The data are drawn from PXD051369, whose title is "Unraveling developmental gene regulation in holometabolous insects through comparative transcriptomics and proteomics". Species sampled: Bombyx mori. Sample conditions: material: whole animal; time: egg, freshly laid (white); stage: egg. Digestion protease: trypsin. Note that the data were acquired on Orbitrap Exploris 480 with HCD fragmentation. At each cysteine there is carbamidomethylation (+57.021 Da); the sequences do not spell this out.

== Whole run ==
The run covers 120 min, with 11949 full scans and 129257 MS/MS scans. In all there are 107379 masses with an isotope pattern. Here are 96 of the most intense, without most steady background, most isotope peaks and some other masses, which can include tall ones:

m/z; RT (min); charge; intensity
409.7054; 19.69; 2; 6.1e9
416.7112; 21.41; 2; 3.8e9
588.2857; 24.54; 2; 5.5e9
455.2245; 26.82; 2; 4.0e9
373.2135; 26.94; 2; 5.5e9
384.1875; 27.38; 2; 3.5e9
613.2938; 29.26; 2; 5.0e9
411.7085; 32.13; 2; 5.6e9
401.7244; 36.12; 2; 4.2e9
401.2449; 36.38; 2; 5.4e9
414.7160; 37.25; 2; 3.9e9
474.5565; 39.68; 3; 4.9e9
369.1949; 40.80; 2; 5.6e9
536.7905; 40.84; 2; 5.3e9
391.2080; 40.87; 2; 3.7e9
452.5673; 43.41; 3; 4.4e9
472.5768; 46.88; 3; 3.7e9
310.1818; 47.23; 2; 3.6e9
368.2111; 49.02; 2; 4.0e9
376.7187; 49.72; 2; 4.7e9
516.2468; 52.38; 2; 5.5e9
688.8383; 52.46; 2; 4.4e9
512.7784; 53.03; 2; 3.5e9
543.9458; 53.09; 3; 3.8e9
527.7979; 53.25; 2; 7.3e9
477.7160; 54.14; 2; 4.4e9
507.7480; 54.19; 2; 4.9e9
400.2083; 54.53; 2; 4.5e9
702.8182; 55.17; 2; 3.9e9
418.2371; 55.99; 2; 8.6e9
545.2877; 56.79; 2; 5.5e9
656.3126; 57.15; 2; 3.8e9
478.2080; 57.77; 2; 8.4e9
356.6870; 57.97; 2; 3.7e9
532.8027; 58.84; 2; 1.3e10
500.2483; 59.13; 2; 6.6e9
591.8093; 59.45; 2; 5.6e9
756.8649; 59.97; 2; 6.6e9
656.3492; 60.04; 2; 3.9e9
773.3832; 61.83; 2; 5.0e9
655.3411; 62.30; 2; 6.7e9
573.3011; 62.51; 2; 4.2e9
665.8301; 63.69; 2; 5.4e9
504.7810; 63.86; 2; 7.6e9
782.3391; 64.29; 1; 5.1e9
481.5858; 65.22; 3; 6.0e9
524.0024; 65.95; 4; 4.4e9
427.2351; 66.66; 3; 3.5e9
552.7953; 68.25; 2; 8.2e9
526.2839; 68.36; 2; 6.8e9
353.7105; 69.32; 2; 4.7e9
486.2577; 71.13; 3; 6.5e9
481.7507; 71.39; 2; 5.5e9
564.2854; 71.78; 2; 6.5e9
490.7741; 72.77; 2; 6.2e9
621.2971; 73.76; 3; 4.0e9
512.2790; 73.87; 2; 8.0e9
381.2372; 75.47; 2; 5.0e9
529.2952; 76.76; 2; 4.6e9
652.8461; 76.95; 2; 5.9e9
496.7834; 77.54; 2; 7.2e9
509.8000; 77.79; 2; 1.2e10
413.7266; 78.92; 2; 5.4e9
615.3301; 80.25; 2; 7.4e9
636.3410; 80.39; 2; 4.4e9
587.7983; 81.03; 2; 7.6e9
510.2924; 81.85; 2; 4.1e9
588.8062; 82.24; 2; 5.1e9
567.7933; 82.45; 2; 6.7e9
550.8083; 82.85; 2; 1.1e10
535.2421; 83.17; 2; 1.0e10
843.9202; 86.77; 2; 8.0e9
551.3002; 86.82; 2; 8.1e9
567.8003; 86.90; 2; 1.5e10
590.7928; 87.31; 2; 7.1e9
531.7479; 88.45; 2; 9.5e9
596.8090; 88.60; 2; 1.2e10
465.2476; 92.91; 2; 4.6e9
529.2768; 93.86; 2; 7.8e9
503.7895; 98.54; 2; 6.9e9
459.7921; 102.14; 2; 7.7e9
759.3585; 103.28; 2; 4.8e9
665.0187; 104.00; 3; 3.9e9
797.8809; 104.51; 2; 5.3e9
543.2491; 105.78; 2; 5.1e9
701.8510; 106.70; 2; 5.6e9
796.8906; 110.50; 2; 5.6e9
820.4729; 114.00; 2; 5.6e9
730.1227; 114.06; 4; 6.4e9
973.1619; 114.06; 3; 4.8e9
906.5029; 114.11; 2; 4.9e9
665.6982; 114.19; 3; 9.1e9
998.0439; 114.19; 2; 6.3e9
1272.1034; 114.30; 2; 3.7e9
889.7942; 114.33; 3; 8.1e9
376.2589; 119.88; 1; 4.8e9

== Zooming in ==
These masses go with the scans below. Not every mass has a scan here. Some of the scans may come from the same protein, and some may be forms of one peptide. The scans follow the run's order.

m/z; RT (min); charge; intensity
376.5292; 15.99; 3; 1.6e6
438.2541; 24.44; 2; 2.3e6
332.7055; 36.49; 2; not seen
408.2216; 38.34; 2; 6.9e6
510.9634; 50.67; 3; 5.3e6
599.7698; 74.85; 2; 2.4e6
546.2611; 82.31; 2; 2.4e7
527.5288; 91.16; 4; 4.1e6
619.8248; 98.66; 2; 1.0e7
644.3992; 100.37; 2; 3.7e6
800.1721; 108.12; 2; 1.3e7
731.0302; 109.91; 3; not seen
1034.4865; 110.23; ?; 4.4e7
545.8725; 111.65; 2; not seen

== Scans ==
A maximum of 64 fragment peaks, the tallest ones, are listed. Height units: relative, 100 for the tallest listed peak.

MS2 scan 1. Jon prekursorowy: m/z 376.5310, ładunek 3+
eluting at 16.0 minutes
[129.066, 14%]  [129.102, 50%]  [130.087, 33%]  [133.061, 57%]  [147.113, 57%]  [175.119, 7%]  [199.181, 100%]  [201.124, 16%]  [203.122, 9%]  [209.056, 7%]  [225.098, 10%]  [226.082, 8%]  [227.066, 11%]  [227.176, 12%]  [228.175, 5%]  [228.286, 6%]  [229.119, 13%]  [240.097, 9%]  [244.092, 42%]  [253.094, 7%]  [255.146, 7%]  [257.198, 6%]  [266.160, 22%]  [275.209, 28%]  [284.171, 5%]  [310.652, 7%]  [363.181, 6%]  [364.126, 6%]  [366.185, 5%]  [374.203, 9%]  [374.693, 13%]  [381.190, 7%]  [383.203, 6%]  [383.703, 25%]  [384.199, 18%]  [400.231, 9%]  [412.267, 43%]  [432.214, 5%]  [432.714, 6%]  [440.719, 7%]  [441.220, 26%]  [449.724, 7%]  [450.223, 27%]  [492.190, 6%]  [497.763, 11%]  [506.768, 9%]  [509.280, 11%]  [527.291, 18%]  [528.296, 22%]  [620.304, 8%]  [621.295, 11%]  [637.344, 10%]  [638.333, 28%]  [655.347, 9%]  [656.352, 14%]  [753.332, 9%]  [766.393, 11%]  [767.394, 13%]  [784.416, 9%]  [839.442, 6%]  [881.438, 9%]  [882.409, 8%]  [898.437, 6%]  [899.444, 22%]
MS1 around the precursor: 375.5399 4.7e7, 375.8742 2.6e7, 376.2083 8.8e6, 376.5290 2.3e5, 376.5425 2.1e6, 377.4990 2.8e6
Identified fragments: none
Peptide matches: unidentified

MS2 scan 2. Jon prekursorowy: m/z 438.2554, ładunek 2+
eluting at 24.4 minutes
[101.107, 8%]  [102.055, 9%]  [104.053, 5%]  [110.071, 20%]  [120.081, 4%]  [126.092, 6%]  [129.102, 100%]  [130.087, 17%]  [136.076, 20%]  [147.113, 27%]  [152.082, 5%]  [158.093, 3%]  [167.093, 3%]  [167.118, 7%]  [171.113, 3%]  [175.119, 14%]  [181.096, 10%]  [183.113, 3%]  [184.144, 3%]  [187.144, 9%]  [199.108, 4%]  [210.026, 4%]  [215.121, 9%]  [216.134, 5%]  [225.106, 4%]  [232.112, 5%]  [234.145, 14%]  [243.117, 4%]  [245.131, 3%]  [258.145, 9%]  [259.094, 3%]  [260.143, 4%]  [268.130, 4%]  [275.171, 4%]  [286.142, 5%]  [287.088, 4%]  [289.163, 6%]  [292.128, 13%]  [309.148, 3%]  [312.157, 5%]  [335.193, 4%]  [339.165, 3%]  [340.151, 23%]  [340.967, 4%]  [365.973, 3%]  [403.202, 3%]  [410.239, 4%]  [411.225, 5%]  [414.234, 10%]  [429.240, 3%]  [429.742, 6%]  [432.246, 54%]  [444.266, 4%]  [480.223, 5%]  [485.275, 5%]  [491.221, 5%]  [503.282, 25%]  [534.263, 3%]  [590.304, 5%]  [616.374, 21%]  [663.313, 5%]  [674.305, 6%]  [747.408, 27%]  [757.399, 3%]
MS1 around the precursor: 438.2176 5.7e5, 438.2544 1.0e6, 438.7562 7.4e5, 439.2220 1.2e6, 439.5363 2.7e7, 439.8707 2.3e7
Identified fragments: 147.113 -> y1 | 275.171 -> y2 | 503.282 -> y4 | 616.374 -> y5 | 747.408 -> y6 | 260.143 -> b2 | 129.102 -> y1-H2O | 130.087 -> y1-NH3 | 258.145 -> y2-NH3 | 485.275 -> y4-H2O | 243.117 -> b2-NH3 | 101.107 -> a1 | 429.742 -> precursor-NH3²⁺ | 102.055 -> imm. E | 104.053 -> imm. M
Peptide matches:
  KMLEVQK | almost certain, 99%
From: Snurportin-1 (A0A8R1WQ11)

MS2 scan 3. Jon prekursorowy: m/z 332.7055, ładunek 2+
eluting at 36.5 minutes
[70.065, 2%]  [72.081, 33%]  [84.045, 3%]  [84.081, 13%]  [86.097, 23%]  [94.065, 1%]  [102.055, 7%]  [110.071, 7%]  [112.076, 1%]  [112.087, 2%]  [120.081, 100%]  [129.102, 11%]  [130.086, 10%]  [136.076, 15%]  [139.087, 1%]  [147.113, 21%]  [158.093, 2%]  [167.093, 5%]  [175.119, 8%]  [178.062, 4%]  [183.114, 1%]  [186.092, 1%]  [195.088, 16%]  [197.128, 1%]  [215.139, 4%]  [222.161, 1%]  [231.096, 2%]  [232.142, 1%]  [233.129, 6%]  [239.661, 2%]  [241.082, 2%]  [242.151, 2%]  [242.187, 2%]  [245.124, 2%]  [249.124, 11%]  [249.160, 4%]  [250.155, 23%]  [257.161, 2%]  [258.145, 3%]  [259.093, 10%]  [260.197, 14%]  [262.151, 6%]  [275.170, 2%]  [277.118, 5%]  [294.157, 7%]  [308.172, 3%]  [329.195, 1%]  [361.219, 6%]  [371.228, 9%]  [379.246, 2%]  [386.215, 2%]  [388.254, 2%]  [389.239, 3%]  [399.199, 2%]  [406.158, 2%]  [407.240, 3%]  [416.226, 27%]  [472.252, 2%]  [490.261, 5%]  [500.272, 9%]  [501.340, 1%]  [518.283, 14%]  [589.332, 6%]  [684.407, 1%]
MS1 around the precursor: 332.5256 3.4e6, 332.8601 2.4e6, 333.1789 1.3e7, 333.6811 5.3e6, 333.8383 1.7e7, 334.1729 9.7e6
Identified fragments: none
Peptide matches: unassigned
Some peaks fit a peptide that may have been co-isolated: VGHIVEVSR/3 at m/z 332.53, with 175.119 -> y1 | 262.151 -> y2 | 294.157 -> b3 | 361.219 -> y3 | 407.240 -> b4 | 490.261 -> y4 | 589.332 -> y5

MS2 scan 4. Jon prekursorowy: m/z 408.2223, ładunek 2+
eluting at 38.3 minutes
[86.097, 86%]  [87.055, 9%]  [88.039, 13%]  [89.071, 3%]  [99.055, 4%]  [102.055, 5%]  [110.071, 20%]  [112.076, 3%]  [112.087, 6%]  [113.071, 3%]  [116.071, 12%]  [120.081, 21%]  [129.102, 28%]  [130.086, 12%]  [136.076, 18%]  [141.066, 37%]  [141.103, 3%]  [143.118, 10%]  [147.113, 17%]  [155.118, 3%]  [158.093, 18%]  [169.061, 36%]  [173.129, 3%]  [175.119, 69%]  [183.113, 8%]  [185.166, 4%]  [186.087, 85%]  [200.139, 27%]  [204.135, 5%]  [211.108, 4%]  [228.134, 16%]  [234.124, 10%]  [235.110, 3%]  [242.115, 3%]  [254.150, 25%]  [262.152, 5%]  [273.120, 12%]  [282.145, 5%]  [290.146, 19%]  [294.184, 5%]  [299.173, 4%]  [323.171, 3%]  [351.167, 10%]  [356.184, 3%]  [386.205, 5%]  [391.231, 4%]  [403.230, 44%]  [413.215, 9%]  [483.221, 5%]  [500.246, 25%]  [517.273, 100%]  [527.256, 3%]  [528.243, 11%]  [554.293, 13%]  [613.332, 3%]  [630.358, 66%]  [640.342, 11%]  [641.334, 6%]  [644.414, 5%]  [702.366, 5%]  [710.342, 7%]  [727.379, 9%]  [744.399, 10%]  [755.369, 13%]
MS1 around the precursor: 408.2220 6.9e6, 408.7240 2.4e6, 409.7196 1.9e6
Identified fragments: 175.119 -> y1 | 290.146 -> y2 | 403.230 -> y3 | 517.273 -> y4 | 630.358 -> y5 | 744.399 -> y6 | 186.087 -> b2 | 299.173 -> b3 | 413.215 -> b4 | 273.120 -> y2-NH3 | 386.205 -> y3-NH3 | 500.246 -> y4-NH3 | 613.332 -> y5-NH3 | 727.379 -> y6-NH3 | 169.061 -> b2-NH3 | 282.145 -> b3-NH3 | 158.093 -> a2 | 200.139 -> NI-CO internal | 228.134 -> NI internal | 86.097 -> imm. L/I | 87.055 -> imm. N | 88.039 -> imm. D | 112.087 -> imm. R-NH3
Peptide matches:
  ANINIDR | almost certain, 99%
From: Small GTP-binding protein Rab10 (778528, Q0N2S2)

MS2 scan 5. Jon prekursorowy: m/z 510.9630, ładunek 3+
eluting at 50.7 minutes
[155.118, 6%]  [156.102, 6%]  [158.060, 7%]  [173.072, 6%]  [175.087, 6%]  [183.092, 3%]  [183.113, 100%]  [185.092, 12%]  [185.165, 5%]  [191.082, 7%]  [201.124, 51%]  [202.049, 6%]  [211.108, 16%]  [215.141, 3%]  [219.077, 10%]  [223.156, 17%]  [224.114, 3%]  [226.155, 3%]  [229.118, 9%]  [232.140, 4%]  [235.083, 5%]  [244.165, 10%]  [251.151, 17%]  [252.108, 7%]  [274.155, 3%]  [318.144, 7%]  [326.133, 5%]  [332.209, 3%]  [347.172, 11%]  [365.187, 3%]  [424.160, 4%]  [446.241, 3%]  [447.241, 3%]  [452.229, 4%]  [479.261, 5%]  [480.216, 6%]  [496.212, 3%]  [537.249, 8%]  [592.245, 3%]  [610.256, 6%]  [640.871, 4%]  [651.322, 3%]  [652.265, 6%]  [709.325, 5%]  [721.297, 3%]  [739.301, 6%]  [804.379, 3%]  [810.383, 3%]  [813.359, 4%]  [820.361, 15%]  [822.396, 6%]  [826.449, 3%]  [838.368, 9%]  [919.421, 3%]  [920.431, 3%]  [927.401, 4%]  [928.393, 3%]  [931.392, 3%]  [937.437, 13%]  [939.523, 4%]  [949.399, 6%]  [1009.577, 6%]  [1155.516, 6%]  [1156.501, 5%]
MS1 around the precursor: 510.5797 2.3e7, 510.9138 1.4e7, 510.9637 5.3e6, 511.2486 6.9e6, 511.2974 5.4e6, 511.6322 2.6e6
Identified fragments: 244.165 -> y2 | 826.449 -> y7 | 939.523 -> y8 | 640.871 -> y11²⁺ | 251.151 -> b2 | 479.261 -> b4 | 226.155 -> y2-H2O | 332.209 -> b3-H2O | 223.156 -> a2
Peptide matches:
  HLVEIINRPNTPK | highly likely, 90%
From: Importin N-terminal domain-containing protein (A0A8R2LUL3)

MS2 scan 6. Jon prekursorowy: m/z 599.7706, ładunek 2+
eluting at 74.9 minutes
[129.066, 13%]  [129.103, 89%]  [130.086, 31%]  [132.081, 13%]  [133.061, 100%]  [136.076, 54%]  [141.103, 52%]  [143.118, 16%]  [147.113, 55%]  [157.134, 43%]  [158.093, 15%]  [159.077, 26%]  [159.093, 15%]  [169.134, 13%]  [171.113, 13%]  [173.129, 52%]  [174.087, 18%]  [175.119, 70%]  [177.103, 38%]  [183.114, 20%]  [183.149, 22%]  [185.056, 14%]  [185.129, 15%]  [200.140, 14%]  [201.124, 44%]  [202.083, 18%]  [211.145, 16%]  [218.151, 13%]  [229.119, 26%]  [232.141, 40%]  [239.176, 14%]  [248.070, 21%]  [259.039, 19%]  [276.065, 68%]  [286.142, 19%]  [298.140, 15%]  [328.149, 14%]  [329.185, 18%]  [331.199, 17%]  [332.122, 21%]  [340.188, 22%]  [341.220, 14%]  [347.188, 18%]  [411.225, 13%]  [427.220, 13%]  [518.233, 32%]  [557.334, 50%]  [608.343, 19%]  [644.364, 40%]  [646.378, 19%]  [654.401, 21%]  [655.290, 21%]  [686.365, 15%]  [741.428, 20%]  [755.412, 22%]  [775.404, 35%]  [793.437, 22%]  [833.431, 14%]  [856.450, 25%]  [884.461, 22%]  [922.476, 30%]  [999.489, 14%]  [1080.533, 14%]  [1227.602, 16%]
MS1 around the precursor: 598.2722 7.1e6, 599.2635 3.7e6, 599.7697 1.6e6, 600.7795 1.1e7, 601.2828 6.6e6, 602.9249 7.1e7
Identified fragments: 147.113 -> y1 | 218.151 -> y2 | 557.334 -> y5 | 644.364 -> y6 | 775.404 -> y7 | 922.476 -> y8 | 276.065 -> b2 | 129.103 -> y1-H2O | 130.086 -> y1-NH3 | 200.140 -> y2-H2O | 201.124 -> y2-NH3 | 329.185 -> y3-H2O | 248.070 -> a2 | 340.188 -> PIE internal | 411.225 -> PIEA internal | 427.220 -> SPIE internal
Peptide matches:
  DCFMSPIEAK via the M+1 peak | almost certain, 99%
From: ATP-dependent Clp protease proteolytic subunit (A0A8R2M806)

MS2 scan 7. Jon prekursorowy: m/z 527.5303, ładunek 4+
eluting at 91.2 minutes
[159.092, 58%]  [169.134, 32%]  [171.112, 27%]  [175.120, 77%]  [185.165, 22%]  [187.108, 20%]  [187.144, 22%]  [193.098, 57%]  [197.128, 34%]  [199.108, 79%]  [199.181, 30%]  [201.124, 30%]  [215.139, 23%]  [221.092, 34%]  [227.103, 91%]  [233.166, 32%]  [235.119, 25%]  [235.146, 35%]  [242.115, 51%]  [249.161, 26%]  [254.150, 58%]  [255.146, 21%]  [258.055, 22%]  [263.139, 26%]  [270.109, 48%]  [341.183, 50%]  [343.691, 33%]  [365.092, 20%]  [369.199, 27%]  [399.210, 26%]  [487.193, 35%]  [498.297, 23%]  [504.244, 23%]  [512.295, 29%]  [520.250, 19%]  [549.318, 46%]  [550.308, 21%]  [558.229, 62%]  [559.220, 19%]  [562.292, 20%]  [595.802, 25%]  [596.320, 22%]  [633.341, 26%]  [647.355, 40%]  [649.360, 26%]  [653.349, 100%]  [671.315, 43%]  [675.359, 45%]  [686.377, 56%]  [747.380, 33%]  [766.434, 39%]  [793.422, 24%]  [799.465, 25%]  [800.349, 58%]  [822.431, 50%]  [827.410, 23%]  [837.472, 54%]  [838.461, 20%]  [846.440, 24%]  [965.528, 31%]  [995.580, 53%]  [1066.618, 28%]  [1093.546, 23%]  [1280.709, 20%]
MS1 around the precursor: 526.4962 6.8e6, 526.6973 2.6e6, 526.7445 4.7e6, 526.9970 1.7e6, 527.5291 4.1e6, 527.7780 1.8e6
Identified fragments: 175.120 -> y1 | 549.318 -> y4 | 686.377 -> y5 | 343.691 -> y5²⁺ | 799.465 -> y6 | 995.580 -> y8 | 498.297 -> y8²⁺ | 1066.618 -> y9 | 1280.709 -> y11 | 171.112 -> b2
Peptide matches:
  LGYVCPHDVAPVLHQFVR | highly likely, 90%
From: Importin N-terminal domain-containing protein (A0A8R2LUL3)

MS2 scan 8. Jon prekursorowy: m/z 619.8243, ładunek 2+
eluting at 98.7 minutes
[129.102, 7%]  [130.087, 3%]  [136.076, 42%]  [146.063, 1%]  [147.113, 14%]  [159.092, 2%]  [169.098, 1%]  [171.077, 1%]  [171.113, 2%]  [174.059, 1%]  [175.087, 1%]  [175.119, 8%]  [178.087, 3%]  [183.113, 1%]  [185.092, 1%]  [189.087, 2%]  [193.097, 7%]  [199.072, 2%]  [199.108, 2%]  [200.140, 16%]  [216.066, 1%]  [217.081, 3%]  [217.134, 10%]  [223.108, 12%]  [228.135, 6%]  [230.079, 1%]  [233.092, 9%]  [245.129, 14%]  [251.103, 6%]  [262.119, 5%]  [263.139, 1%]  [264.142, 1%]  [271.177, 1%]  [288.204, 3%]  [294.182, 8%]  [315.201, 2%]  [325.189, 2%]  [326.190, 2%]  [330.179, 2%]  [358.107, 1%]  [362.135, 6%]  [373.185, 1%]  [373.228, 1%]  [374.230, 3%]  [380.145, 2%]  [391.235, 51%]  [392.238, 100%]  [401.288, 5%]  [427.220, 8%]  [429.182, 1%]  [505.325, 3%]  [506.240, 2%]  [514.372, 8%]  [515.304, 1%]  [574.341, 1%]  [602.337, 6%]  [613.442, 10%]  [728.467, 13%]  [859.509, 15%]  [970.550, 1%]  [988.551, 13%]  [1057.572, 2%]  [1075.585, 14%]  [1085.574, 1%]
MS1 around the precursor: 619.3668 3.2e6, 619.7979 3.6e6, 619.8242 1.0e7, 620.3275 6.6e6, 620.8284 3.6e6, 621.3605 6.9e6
Identified fragments: 175.119 -> y1 | 288.204 -> y2 | 401.288 -> y3 | 514.372 -> y4 | 613.442 -> y5 | 728.467 -> y6 | 859.509 -> y7 | 988.551 -> y8 | 1075.585 -> y9 | 251.103 -> b2 | 380.145 -> b3 | 271.177 -> y2-NH3 | 970.550 -> y8-H2O | 1057.572 -> y9-H2O | 233.092 -> b2-H2O | 362.135 -> b3-H2O | 223.108 -> a2 | 136.076 -> imm. Y
Peptide matches:
  YSEMDVILLR | almost certain, 99%
From: Importin N-terminal domain-containing protein (A0A8R2LUL3)

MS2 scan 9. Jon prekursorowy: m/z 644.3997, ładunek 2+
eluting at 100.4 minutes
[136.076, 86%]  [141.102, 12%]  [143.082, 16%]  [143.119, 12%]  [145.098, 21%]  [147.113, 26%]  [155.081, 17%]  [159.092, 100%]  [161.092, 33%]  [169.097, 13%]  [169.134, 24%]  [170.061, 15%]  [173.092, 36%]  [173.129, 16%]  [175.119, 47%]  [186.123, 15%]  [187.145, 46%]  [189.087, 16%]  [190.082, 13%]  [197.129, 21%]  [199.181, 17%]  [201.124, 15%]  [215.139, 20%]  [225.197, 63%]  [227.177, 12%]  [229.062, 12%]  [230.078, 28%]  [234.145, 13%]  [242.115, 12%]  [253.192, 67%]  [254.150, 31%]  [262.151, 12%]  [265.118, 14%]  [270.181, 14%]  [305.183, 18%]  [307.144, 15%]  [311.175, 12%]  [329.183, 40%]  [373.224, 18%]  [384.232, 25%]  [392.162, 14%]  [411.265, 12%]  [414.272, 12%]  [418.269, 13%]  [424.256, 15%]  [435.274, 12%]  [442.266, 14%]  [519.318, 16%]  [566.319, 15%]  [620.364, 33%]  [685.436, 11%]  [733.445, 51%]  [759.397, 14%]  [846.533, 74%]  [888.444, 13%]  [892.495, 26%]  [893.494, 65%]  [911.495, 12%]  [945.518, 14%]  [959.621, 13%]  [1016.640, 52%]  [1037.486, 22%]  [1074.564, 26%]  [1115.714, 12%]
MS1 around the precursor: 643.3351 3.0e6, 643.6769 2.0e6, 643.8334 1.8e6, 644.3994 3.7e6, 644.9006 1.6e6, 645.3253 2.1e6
Identified fragments: 147.113 -> y1 | 234.145 -> y2 | 305.183 -> y3 | 418.269 -> y4 | 519.318 -> y5 | 620.364 -> y6 | 733.445 -> y7 | 846.533 -> y8 | 959.621 -> y9 | 1016.640 -> y10 | 1115.714 -> y11 | 173.092 -> b2 | 329.183 -> b4 | 442.266 -> b5 | 155.081 -> b2-H2O | 254.150 -> b3-H2O | 311.175 -> b4-H2O | 424.256 -> b5-H2O | 145.098 -> a2 | 414.272 -> a5 | 270.181 -> VGI internal
Peptide matches:
  ATVGIIITTIASK | almost certain, 99%
From: Importin N-terminal domain-containing protein (A0A8R2LUL3)

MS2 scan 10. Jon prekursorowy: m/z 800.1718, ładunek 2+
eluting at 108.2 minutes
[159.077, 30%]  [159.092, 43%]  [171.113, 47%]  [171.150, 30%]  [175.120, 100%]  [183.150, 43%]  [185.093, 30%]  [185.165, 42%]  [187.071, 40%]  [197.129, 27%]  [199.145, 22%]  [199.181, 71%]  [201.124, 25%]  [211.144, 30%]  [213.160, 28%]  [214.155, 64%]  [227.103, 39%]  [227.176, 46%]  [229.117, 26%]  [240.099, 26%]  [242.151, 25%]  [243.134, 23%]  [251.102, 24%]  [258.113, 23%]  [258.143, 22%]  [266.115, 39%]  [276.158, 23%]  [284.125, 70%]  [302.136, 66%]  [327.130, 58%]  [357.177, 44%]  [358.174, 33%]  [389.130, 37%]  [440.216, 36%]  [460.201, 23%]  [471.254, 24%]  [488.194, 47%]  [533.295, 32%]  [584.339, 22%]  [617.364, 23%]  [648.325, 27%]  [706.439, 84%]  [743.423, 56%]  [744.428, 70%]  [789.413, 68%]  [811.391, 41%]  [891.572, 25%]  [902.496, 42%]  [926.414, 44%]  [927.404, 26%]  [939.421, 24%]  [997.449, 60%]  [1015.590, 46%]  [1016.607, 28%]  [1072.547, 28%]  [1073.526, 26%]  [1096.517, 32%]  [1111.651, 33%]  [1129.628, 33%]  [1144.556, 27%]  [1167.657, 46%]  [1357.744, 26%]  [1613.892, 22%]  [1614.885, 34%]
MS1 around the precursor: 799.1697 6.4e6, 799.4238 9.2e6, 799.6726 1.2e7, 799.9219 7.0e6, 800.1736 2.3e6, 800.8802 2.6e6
Identified fragments: none
Peptide matches: unknown

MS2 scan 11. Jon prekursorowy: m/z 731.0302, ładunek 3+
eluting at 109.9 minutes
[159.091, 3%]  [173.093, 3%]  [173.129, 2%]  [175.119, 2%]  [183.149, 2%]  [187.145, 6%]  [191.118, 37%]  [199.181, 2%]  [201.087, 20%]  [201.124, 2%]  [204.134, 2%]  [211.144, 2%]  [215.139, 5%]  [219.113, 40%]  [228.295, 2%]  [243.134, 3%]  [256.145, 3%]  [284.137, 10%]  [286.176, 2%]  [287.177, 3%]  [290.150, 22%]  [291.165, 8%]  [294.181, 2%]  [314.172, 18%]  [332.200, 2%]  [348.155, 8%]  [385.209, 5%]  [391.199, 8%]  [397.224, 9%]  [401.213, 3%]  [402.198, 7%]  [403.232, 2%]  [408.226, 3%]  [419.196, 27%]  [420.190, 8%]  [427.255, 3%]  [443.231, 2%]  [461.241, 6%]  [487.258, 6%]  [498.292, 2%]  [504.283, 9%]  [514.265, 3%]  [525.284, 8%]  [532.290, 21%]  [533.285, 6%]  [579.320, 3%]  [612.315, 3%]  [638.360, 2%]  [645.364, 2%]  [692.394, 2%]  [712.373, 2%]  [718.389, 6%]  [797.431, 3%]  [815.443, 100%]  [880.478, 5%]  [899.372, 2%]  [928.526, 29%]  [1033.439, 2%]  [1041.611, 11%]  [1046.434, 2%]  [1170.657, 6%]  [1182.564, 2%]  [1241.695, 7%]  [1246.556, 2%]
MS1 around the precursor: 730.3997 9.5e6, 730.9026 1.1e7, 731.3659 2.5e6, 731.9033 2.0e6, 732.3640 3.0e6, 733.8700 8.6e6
Identified fragments: 294.181 -> y2 | 579.320 -> y5 | 692.394 -> y6 | 397.224 -> y7²⁺ | 880.478 -> y8 | 1241.695 -> y11 | 391.199 -> y3-H2O | 504.283 -> y4-H2O | 1033.439 -> b9-H2O
Peptide matches:
  FSDNHFTTTFISTIGIDFK | highly likely, 90%
From: Small GTP-binding protein Rab10 (778528, Q0N2S2)
Another precursor seems to contribute: AFAEIIPWIQSGK/2 at m/z 730.40, with 204.134 -> y2 | 219.113 -> b2 | 290.150 -> b3 | 291.165 -> y3 | 645.364 -> b6 | 718.389 -> y6 | 815.443 -> y7 | 928.526 -> y8 | 1041.611 -> y9 | 1170.657 -> y10

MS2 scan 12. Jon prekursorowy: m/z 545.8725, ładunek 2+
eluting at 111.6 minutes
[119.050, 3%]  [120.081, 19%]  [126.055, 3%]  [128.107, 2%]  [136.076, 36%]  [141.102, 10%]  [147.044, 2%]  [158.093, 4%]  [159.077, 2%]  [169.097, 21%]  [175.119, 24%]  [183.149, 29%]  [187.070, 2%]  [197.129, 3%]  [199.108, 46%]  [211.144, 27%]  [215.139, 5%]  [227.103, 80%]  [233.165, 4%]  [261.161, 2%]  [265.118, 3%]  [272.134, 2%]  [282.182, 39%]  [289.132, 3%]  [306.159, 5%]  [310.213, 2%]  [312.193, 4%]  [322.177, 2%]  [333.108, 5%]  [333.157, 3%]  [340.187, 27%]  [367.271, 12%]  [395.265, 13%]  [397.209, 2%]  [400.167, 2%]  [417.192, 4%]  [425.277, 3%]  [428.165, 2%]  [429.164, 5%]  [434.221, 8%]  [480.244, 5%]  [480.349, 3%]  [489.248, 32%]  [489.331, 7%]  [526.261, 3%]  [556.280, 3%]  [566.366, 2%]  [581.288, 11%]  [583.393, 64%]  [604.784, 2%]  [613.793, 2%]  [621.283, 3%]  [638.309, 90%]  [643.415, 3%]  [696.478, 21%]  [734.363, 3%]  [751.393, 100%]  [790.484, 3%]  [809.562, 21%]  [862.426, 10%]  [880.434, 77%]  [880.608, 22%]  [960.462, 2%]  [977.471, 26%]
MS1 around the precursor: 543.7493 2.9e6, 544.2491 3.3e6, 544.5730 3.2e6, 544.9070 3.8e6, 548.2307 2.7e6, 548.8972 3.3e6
Identified fragments: 175.119 -> y1 | 583.393 -> y5 | 696.478 -> y6 | 809.562 -> y7 | 489.331 -> y9²⁺ | 211.144 -> b2 | 282.182 -> b3 | 395.265 -> b4 | 158.093 -> y1-NH3 | 566.366 -> y5-NH3 | 183.149 -> a2 | 367.271 -> a4 | 310.213 -> LPV internal
Peptide matches:
  LPALLPVLVR | almost certain, 99%
From: Importin N-terminal domain-containing protein (A0A8R2LUL3)

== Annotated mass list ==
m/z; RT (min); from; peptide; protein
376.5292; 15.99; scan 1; no label; -
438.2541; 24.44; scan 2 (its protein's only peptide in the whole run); KMLEVQK; Snurportin-1 (A0A8R1WQ11) (rests on one peptide)
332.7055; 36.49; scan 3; no label; -
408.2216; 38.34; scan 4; ANINIDR; Small GTP-binding protein Rab10 (Q0N2S2)
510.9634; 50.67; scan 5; HLVEIINRPNTPK; Importin N-terminal domain-containing protein (A0A8R2LUL3)
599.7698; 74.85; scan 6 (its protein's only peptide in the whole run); DCFMSPIEAK via the M+1 peak; ATP-dependent Clp protease proteolytic subunit (A0A8R2M806) (rests on one peptide)
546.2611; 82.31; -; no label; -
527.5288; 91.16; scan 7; LGYVCPHDVAPVLHQFVR; Importin N-terminal domain-containing protein (A0A8R2LUL3)
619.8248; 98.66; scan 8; YSEMDVILLR; Importin N-terminal domain-containing protein (A0A8R2LUL3)
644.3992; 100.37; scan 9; ATVGIIITTIASK; Importin N-terminal domain-containing protein (A0A8R2LUL3)
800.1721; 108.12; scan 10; no label; -
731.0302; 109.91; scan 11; FSDNHFTTTFISTIGIDFK; Small GTP-binding protein Rab10 (Q0N2S2)
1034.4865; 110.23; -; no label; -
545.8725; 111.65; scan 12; LPALLPVLVR; Importin N-terminal domain-containing protein (A0A8R2LUL3)

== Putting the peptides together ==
- Scans 4 and 11: 2 peptides of Small GTP-binding protein Rab10 (778528, Q0N2S2). These scans cover residues 29-47 and 155-161 of its 203 residues.
- Scans 5, 7, 8, 9 and 12: 5 peptides of Importin N-terminal domain-containing protein (A0A8R2LUL3). These scans cover residues 108-120, 297-306, 310-319, 763-775 and 788-805 of its 900 residues.